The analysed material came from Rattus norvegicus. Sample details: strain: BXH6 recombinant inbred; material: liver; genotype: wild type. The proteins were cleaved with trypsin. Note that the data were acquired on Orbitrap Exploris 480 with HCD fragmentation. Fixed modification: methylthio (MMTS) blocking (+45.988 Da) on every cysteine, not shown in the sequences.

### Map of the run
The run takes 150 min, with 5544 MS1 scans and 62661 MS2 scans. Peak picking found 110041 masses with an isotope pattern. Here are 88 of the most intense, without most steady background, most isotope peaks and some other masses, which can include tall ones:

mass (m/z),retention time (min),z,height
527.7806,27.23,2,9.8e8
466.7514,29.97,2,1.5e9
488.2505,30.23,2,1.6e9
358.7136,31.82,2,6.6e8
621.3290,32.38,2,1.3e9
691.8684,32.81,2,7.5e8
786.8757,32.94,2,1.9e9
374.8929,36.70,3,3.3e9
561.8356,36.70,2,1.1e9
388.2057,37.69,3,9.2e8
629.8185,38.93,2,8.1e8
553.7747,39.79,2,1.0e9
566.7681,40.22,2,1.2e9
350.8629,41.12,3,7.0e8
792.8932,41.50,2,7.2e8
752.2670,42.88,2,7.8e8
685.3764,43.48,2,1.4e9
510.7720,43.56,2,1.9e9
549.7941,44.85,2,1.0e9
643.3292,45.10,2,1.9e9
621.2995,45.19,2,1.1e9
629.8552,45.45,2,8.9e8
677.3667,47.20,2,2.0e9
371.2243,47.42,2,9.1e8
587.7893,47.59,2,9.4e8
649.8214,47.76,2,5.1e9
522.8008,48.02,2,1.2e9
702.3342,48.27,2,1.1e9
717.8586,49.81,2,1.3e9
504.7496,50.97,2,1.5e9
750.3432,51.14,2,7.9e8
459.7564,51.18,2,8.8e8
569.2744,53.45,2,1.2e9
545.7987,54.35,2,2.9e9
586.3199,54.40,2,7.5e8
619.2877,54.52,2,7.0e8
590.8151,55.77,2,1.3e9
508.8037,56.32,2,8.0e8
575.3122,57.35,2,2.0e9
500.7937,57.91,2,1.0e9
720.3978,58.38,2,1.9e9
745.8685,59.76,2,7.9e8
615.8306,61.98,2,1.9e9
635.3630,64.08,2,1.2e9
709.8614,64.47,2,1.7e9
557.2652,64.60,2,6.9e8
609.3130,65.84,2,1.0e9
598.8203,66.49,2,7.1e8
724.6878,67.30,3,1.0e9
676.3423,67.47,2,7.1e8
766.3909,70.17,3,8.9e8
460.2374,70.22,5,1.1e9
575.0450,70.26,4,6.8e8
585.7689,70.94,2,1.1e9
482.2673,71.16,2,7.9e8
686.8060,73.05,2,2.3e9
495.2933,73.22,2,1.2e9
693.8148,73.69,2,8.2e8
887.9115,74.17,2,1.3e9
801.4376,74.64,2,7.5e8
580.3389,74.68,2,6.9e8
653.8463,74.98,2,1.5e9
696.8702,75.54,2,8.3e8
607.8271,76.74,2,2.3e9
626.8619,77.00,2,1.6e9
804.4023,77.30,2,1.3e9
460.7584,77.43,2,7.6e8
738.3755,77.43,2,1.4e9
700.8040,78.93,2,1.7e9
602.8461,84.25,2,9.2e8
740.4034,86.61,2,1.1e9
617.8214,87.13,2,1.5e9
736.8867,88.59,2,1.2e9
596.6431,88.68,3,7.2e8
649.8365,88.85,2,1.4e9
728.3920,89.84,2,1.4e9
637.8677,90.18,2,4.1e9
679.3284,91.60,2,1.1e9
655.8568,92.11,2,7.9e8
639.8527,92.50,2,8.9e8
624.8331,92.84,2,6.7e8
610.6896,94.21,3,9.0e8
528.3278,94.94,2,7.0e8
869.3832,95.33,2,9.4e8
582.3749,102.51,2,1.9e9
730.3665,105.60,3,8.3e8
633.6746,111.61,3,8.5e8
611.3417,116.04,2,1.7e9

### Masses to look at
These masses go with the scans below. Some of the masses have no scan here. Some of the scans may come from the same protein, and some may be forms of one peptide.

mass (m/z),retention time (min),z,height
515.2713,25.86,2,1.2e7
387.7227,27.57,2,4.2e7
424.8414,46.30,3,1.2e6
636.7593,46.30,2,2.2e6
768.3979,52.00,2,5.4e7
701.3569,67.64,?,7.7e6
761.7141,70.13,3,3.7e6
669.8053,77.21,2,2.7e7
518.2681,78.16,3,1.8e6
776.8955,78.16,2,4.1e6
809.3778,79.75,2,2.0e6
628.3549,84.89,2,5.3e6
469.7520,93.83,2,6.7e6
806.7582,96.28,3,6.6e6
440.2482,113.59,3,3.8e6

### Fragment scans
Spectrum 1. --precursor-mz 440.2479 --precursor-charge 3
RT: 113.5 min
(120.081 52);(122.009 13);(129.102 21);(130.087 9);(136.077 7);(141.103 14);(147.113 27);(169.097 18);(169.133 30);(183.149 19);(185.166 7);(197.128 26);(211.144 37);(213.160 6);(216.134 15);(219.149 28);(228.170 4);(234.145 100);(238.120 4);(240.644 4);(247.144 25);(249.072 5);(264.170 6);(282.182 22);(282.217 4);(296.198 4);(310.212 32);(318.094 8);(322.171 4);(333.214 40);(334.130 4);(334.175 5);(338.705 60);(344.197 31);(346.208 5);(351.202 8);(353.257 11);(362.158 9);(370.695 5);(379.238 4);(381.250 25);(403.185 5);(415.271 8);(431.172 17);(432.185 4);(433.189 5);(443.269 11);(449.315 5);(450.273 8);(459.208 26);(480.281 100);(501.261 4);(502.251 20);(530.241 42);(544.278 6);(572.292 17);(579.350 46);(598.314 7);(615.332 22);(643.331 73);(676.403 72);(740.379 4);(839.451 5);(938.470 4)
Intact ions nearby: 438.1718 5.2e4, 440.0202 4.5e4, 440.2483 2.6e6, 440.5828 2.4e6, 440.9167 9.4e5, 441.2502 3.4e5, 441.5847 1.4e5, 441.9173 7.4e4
Annotated peaks:
ion	m/z
y(1) +K	147.113
y(2) +S	234.145
y(3) +V	333.214
y(4) +F	480.281
y(4)++	240.644
y(5) +V	579.350
y(6) +P	676.403
y(6)++	338.705
b(2) +AP	169.097
b(3) +L	282.182
b(4) +V	381.250
b(5) +C	530.241
b(6) +L	643.331
b(7) +P	740.379
b(8) +V	839.451
y(1)-H2O	129.102
y(1)-NH3	130.087
y(2)-H2O	216.134
b(3)-H2O	264.170
a(2)	141.103
a(4)	353.257
a(5)	502.251
a(6)	615.332
PV-CO internal	169.133
PL-CO internal	183.149
LV-CO internal	185.166
PV internal	197.128
PL internal	211.144
LV internal	213.160
VF-CO internal	219.149
VF internal	247.144
VC internal	249.072
PLV internal	310.212
FVS internal	334.175
PVF internal	344.197
LVC internal	362.158
PLVC internal	459.208
PLVCL internal	572.292
immonium F	120.081
Possible identities:
* APLVCLPVFVSK | firm, 99%

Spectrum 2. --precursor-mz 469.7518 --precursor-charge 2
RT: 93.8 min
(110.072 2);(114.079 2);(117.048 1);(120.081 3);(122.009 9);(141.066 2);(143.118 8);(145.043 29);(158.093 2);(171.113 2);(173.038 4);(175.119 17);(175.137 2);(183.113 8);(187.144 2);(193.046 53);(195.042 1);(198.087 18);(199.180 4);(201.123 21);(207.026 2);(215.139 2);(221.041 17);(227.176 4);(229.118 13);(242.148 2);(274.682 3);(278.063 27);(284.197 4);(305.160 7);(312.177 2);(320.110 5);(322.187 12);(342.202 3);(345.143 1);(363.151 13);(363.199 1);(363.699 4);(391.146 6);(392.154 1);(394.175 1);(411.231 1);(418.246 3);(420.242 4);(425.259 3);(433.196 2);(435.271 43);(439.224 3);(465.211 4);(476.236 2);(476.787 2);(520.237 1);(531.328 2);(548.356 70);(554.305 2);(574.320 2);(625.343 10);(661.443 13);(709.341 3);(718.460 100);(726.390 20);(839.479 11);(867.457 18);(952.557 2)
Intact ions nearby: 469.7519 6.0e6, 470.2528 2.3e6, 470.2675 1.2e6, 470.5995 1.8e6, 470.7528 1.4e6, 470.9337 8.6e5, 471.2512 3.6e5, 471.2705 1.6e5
Annotated peaks:
ion	m/z
y(1) +R	175.119
y(2) +F	322.187
y(3) +I	435.271
y(4) +I	548.356
y(4)++	274.682
y(5) +L	661.443
y(6) +G	718.460
y(7) +C	867.457
b(2) +AC	221.041
b(3) +G	278.063
b(4) +L	391.146
y(1)-NH3	158.093
y(2)-NH3	305.160
y(3)-NH3	418.246
y(4)-NH3	531.328
a(2)	193.046
a(4)	363.151
GL-CO internal	143.118
GL internal	171.113
LI-CO internal	199.180
CG internal	207.026
LI internal	227.176
GLI internal	284.197
CGL internal	320.110
CGLI internal	433.196
immonium F	120.081
Possible identities:
* ACGLIIFR | firm, 99%

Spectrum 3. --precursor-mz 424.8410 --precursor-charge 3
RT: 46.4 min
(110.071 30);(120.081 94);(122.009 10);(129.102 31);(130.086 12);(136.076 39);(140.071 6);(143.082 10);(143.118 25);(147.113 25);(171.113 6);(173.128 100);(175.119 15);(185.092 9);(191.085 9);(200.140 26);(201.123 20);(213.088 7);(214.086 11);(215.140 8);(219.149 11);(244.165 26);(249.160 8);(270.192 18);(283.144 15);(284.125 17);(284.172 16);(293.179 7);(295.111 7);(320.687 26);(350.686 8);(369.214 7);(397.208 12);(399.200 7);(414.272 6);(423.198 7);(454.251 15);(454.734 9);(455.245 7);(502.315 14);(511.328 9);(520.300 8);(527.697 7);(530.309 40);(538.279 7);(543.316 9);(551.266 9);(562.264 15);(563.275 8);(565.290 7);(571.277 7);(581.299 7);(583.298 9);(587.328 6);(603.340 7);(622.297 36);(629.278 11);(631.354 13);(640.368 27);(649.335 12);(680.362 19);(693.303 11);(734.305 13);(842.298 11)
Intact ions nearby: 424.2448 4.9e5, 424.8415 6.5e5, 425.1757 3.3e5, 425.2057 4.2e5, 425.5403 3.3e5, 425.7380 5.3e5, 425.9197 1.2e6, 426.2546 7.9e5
Annotated peaks:
ion	m/z
y(1) +K	147.113
y(2) +H	284.172
y(3) +D	399.200
y(4) +Y	562.264
y(5) +M	693.303
y(6) +C	842.298
b(2) +SL	201.123
y(1)-H2O	129.102
y(1)-NH3	130.086
y(8)-H2O++	527.697
a(2)	173.128
immonium H	110.071
immonium Y	136.076
Possible identities:
* SLETCMYDHK | firm, 99%

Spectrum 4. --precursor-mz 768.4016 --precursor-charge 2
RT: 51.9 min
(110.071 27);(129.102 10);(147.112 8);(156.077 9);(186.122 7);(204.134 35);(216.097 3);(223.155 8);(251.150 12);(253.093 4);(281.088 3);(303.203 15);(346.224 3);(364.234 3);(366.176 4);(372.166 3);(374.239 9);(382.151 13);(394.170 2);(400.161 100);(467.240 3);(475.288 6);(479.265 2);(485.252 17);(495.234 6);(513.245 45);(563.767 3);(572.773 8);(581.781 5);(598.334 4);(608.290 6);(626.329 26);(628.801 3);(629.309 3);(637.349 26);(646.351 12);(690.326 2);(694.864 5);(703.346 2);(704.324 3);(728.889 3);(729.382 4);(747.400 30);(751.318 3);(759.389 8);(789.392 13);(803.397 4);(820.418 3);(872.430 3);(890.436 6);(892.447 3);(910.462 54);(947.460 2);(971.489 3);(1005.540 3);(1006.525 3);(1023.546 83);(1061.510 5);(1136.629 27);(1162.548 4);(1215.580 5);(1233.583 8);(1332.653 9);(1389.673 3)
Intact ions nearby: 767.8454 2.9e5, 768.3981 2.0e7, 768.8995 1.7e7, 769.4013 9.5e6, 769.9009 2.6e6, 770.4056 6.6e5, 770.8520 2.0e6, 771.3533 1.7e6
Annotated peaks:
ion	m/z
y(1) +K	147.112
y(2) +G	204.134
y(3) +V	303.203
y(4) +A	374.239
y(5) +T	475.288
y(7) +GN	646.351
y(8) +T	747.400
y(9) +Y	910.462
y(10) +L	1023.546
y(11) +I	1136.629
y(12)++ +H	637.349
y(13)++ +D	694.864
b(3) +FDH	400.161
b(4) +I	513.245
b(5) +L	626.329
b(6) +Y	789.392
b(7) +T	890.436
b(8) +G	947.460
b(9) +N	1061.510
b(10) +T	1162.548
b(10)++	581.781
b(11) +A	1233.583
b(12) +V	1332.653
b(13) +G	1389.673
y(1)-H2O	129.102
y(2)-H2O	186.122
y(8)-H2O	729.382
y(9)-H2O	892.447
y(10)-H2O	1005.540
y(10)-NH3	1006.525
b(3)-H2O	382.151
b(4)-H2O	495.234
b(7)-H2O	872.430
b(10)-H2O++	572.773
b(11)-H2O	1215.580
b(11)-H2O++	608.290
a(3)	372.166
a(4)	485.252
a(5)	598.334
p-H2O++	759.389
NT internal	216.097
HI-CO internal	223.155
HI internal	251.150
DH internal	253.093
HIL internal	364.234
DHI internal	366.176
immonium H	110.071
Possible identities:
* FDHILYTGNTAVGK | firm, 99%

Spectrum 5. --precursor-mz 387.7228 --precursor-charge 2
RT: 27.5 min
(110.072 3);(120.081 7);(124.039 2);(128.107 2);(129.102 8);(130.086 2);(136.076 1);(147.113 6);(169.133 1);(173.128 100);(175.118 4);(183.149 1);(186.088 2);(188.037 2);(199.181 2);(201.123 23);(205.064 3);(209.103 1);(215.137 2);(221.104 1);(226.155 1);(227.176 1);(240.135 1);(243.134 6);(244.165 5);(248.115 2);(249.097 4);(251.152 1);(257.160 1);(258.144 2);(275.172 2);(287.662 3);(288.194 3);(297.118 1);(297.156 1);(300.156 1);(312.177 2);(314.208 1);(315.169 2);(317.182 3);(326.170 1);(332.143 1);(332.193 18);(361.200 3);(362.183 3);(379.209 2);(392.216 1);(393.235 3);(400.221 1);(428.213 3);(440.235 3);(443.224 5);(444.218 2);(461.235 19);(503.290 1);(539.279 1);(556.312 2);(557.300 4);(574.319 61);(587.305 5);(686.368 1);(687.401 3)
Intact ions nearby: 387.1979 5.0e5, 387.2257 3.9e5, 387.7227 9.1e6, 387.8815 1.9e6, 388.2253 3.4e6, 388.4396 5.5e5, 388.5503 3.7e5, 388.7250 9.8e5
Annotated peaks:
ion	m/z
y(1) +K	147.113
y(2) +Q	275.172
y(3) +G	332.193
y(4) +E	461.235
y(5) +L	574.319
y(5)++	287.662
y(6) +L	687.401
b(2) +SL	201.123
b(3) +L	314.208
y(1)-H2O	129.102
y(1)-NH3	130.086
y(2)-H2O	257.160
y(2)-NH3	258.144
y(3)-NH3	315.169
y(4)-H2O	443.224
y(5)-H2O	556.312
a(2)	173.128
p-NH3++	379.209
GQ internal	186.088
LL-CO internal	199.181
LE-CO internal	215.137
LL internal	227.176
LE internal	243.134
LEG internal	300.156
LEGQ internal	428.213
Possible identities:
* SLLEGQK | firm, 99%

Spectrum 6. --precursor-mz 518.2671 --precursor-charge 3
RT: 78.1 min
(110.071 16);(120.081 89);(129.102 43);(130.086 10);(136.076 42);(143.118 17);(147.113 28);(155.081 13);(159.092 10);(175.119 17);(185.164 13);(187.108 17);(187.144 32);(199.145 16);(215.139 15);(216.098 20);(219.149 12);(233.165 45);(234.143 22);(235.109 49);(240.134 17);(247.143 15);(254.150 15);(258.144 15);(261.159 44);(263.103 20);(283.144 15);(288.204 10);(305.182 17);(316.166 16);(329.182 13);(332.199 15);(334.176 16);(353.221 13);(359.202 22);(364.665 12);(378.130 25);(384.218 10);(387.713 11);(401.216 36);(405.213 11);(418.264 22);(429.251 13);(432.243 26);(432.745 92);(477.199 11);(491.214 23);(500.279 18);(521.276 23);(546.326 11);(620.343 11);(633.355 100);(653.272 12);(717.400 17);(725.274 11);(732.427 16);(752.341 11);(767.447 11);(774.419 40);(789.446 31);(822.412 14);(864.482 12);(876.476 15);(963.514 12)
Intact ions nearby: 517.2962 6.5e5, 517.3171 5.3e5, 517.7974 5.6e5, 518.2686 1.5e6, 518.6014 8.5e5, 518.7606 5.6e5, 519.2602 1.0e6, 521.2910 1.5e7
Annotated peaks:
ion	m/z
y(1) +K	147.113
y(2) +S	234.143
y(3) +A	305.182
y(4) +L	418.264
y(5) +Q	546.326
y(6) +S	633.355
y(7) +V	732.427
y(8) +G	789.446
y(9) +S	876.476
y(10) +S	963.514
b(2) +IF	261.159
b(4) +DD	491.214
y(1)-H2O	129.102
y(1)-NH3	130.086
a(2)	233.165
SQL internal	329.182
FDD internal	378.130
FDDV internal	477.199
immonium F	120.081
Possible identities:
* IFDDVSSGVSQLASK | firm, 99%

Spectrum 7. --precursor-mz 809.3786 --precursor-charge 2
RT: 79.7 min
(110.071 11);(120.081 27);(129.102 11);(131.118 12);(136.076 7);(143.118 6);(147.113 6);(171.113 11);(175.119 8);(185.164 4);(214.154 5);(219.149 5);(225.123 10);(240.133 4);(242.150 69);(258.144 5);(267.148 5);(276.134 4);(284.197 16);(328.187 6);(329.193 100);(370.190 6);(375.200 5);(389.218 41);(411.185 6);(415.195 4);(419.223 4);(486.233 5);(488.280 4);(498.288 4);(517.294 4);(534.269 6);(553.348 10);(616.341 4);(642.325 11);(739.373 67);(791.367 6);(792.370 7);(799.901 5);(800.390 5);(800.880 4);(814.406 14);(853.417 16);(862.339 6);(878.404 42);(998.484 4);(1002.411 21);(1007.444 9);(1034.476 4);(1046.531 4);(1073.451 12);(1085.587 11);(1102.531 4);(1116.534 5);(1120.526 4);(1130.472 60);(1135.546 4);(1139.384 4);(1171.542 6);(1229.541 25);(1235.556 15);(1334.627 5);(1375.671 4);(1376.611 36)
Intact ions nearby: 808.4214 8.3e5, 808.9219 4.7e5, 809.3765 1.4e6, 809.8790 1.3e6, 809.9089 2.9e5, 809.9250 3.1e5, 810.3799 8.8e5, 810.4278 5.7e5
Annotated peaks:
ion	m/z
y(1) +R	175.119
y(3) +PG	329.193
y(6) +PTD	642.325
y(7) +P	739.373
y(7)++	370.190
y(8) +N	853.417
y(9) +C	1002.411
y(10) +A	1073.451
y(11) +G	1130.472
y(12) +V	1229.541
y(13) +F	1376.611
b(2) +IQ	242.150
b(3) +F	389.218
b(6) +VGA	616.341
b(2)-NH3	225.123
a(2)	214.154
QF internal	276.134
QFV internal	375.200
PPTD internal	411.185
immonium F	120.081
Possible identities:
* IQFVGACNPPTDPGR | firm, 99%

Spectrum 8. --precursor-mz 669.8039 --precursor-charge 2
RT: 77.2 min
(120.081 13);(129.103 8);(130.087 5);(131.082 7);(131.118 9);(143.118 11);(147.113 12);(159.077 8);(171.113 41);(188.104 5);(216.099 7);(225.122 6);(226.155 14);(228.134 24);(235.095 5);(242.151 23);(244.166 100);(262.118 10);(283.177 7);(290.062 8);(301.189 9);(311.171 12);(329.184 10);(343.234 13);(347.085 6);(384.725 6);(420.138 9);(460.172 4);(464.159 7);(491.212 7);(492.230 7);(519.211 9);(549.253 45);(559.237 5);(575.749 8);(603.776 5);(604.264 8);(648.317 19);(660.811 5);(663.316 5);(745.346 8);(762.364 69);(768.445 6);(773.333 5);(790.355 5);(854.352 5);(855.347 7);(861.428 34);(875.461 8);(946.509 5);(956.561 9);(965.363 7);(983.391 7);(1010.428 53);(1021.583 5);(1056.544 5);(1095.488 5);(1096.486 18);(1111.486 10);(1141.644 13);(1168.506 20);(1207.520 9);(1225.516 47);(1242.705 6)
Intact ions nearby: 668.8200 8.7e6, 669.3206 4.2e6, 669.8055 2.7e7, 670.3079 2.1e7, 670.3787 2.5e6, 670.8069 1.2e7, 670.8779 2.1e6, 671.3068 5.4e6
Annotated peaks:
ion	m/z
y(1) +K	147.113
y(2) +P	244.166
y(3) +V	343.234
y(4) +C	492.230
y(5) +G	549.253
y(6) +V	648.317
y(7) +N	762.364
y(8) +V	861.428
y(9) +C	1010.428
y(10) +T	1111.486
y(11) +G	1168.506
y(12) +G	1225.516
b(2) +LG	171.113
b(3) +G	228.134
b(4) +T	329.184
b(8)	790.355
y(1)-H2O	129.103
y(1)-NH3	130.087
y(2)-H2O	226.155
y(7)-NH3	745.346
y(11)-H2O++	575.749
y(12)-H2O	1207.520
y(12)-H2O++	604.264
b(4)-H2O	311.171
b(5)-H2O	460.172
b(6)-H2O	559.237
b(8)-NH3	773.333
a(2)	143.118
a(4)	301.189
GT-CO internal	131.082
GT internal	159.077
GGT internal	216.099
NVGC internal	420.138
Possible identities:
* LGGTCVNVGCVPK | firm, 99%

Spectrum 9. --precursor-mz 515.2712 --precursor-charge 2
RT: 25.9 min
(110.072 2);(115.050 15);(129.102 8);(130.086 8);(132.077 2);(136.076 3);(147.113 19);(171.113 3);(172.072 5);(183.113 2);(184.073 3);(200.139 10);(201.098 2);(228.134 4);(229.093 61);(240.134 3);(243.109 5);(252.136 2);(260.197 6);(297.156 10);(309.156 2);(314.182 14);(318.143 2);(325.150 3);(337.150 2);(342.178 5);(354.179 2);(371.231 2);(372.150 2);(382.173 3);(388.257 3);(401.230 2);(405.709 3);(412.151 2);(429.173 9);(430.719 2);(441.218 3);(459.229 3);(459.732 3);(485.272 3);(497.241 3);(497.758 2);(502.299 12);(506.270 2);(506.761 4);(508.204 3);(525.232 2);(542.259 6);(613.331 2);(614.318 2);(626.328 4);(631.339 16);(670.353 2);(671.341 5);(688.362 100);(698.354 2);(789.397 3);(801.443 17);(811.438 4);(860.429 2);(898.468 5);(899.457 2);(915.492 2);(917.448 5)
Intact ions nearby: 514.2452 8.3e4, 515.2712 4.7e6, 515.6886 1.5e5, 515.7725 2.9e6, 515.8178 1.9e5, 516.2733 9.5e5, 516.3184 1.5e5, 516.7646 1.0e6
Annotated peaks:
ion	m/z
y(1) +K	147.113
y(2) +I	260.197
y(3) +Q	388.257
y(4) +N	502.299
y(5) +E	631.339
y(6) +G	688.362
y(7) +L	801.443
y(7)++	401.230
y(8) +N	915.492
b(2) +GG	115.050
b(3) +N	229.093
b(4) +L	342.178
y(1)-H2O	129.102
y(1)-NH3	130.086
y(3)-NH3	371.231
y(4)-NH3	485.272
y(5)-H2O	613.331
y(5)-NH3	614.318
y(6)-H2O	670.353
y(6)-NH3	671.341
y(8)-NH3	898.468
b(4)-NH3	325.150
b(5)-NH3	382.173
a(3)	201.098
a(4)	314.182
p-H2O++	506.270
p-NH3++	506.761
LG internal	171.113
GN internal	172.072
NL-CO internal	200.139
NL internal	228.134
NQ internal	243.109
ENQ internal	372.150
GENQ internal	429.173
Possible identities:
* GGNLGENQIK | firm, 99%

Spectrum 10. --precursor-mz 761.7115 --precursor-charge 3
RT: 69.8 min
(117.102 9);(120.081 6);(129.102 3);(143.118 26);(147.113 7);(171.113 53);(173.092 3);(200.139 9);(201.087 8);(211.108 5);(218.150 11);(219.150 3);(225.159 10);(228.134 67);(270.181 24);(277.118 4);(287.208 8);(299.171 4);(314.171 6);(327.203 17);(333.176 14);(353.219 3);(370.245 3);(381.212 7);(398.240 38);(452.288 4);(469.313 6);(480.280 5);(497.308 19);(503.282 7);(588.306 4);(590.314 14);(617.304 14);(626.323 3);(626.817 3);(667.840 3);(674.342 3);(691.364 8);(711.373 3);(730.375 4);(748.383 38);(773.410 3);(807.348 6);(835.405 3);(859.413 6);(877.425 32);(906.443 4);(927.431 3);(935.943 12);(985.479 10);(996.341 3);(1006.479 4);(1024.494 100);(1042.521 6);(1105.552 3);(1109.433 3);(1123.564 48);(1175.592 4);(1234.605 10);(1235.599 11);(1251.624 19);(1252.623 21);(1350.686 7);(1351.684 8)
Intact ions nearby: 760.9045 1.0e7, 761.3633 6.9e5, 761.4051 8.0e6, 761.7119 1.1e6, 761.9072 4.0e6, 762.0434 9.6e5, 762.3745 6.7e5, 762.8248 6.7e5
Annotated peaks:
ion	m/z
y(10)	1175.592
y(10)++	588.306
y(12)++ +FV	711.373
y(14)++ +CV	835.405
y(16)++ +NS	935.943
y(17)++ +V	985.479
b(2) +EA	201.087
b(3) +I	314.171
y(16)-NH3++	927.431
a(2)	173.092
immonium F	120.081
Possible identities:
* EAIVNSCVFVHQTLHQANAR | good, 90%

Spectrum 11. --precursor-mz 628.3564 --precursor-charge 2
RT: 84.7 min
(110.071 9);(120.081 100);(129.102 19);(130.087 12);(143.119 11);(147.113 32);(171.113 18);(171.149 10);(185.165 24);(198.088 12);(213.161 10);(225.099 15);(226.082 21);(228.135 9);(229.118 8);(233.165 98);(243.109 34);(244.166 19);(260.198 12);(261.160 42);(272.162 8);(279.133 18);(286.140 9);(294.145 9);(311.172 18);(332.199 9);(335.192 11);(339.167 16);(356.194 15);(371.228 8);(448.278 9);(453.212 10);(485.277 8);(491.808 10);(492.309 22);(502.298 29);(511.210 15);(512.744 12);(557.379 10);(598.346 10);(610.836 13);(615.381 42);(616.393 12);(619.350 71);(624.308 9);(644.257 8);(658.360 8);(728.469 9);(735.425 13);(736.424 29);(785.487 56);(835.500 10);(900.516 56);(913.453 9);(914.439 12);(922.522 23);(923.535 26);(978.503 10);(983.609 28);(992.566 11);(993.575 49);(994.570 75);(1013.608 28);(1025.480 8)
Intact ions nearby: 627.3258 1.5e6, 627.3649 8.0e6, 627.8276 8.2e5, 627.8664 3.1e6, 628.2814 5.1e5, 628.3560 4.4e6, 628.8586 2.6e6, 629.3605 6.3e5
Annotated peaks:
ion	m/z
y(1) +K	147.113
y(2) +L	260.198
y(4) +NQ	502.298
y(5) +L	615.381
y(6) +L	728.469
y(7) +G	785.487
y(8) +D	900.516
y(9) +L	1013.608
b(2) +QN	243.109
b(3) +L	356.194
y(1)-H2O	129.102
y(1)-NH3	130.087
y(3)-NH3	371.228
y(4)-NH3	485.277
b(2)-H2O	225.099
b(2)-NH3	226.082
b(3)-NH3	339.167
b(4)-H2O	453.212
b(5)-NH3	511.210
b(9)-H2O	978.503
p-H2O++	619.350
LDG internal	286.140
Possible identities:
* QNLDGLLNQLK | firm, 99%
Probable second peptide in the scan: FLASVSTVLTSK/2 at m/z 626.86, with b(2) 261.160, b(3) 332.199, y(3) 335.192, y(4) 448.278, y(7) 735.425, y(10) 992.566

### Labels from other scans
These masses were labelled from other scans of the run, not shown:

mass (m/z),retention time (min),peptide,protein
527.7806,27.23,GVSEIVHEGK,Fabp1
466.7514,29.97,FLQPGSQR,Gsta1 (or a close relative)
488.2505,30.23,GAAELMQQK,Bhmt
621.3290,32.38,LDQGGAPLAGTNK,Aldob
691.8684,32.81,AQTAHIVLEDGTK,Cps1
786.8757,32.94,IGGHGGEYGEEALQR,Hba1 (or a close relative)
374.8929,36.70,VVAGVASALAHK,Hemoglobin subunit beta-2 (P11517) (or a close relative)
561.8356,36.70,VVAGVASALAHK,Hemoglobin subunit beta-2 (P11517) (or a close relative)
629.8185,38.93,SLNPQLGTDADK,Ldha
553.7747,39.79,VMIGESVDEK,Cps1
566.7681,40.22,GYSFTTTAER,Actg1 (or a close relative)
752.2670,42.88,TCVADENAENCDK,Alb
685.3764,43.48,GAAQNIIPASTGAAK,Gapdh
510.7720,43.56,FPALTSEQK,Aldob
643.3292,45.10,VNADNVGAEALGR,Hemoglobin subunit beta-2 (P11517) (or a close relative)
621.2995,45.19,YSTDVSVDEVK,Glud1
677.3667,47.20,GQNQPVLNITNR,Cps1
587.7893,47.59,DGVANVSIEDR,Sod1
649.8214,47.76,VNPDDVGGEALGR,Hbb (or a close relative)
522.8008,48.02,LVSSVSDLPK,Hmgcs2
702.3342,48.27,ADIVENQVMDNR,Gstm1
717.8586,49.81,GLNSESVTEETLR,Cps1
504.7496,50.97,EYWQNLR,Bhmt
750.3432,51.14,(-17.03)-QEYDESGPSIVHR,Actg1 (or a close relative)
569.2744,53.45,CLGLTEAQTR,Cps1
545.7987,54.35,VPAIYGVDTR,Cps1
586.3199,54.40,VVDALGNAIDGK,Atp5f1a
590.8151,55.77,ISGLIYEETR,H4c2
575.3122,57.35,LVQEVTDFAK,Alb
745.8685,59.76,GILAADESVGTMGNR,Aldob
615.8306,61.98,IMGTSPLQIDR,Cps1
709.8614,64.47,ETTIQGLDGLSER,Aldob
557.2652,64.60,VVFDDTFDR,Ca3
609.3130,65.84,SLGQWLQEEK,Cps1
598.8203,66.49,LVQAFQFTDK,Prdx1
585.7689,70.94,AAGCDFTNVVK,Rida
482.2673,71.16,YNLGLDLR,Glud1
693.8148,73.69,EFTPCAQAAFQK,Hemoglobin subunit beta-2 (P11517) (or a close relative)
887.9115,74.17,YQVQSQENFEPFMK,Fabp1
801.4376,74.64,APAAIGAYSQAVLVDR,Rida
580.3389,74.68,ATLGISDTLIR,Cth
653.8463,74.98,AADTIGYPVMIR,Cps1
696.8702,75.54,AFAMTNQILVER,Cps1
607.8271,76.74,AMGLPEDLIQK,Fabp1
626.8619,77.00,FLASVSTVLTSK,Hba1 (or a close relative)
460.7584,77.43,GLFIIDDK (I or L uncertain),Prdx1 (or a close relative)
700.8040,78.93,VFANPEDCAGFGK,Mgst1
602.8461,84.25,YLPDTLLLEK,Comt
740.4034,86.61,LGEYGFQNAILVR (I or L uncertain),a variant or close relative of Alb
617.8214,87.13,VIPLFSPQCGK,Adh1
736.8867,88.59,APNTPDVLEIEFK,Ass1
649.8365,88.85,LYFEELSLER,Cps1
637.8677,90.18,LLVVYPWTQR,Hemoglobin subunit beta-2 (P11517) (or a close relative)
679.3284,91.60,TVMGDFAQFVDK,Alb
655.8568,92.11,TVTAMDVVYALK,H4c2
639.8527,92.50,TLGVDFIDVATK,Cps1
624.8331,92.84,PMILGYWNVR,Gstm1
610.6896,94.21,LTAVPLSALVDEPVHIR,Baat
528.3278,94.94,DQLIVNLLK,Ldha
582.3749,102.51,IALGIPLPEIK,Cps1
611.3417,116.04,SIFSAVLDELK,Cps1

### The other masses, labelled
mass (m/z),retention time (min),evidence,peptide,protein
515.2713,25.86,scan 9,GGNLGENQIK,Cald1
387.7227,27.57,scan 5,SLLEGQK,Aldh3a2
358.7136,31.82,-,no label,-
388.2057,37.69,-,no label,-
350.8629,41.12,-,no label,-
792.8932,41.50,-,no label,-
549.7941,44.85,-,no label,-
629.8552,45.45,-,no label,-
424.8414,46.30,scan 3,SLETCMYDHK,Dync1h1
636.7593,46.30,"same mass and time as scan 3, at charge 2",SLETCMYDHK,Dync1h1
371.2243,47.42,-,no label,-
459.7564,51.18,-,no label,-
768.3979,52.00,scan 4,FDHILYTGNTAVGK,Aldh3a2
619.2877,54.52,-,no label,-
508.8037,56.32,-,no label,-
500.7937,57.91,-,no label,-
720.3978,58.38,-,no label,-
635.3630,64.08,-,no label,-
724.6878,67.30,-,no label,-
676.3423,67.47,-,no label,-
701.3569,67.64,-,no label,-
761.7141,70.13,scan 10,EAIVNSCVFVHQTLHQANAR,Dync1h1
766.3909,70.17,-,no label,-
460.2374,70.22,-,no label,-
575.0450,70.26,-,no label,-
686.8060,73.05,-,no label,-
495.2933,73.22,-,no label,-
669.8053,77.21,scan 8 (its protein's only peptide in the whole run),LGGTCVNVGCVPK,Gsr (rests on one peptide)
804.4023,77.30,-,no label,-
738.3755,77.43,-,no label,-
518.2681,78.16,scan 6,IFDDVSSGVSQLASK,Arfgap1
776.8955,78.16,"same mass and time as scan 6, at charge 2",IFDDVSSGVSQLASK,Arfgap1
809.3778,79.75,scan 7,IQFVGACNPPTDPGR,Dync1h1
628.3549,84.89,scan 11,QNLDGLLNQLK,Dync1h1
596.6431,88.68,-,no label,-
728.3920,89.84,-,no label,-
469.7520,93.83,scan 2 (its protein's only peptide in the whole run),ACGLIIFR,Nudt2 (rests on one peptide)
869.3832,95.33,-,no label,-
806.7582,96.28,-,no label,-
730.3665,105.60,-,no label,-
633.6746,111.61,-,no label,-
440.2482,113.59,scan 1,APLVCLPVFVSK,Ester hydrolase C11orf54 homolog (Q5U2Q3)

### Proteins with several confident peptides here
- Scans 3, 7, 10 and 11: 4 peptides of Cytoplasmic dynein 1 heavy chain 1 (Dync1h1, P38650). These scans cover residues 861-870, 1359-1369, 2704-2718 and 3139-3158 of its 4644 residues.
- Scans 4 and 5: 2 peptides of Aldehyde dehydrogenase family 3 member A2 (Aldh3a2, P30839). These scans cover residues 178-191 and 293-299 of its 484 residues.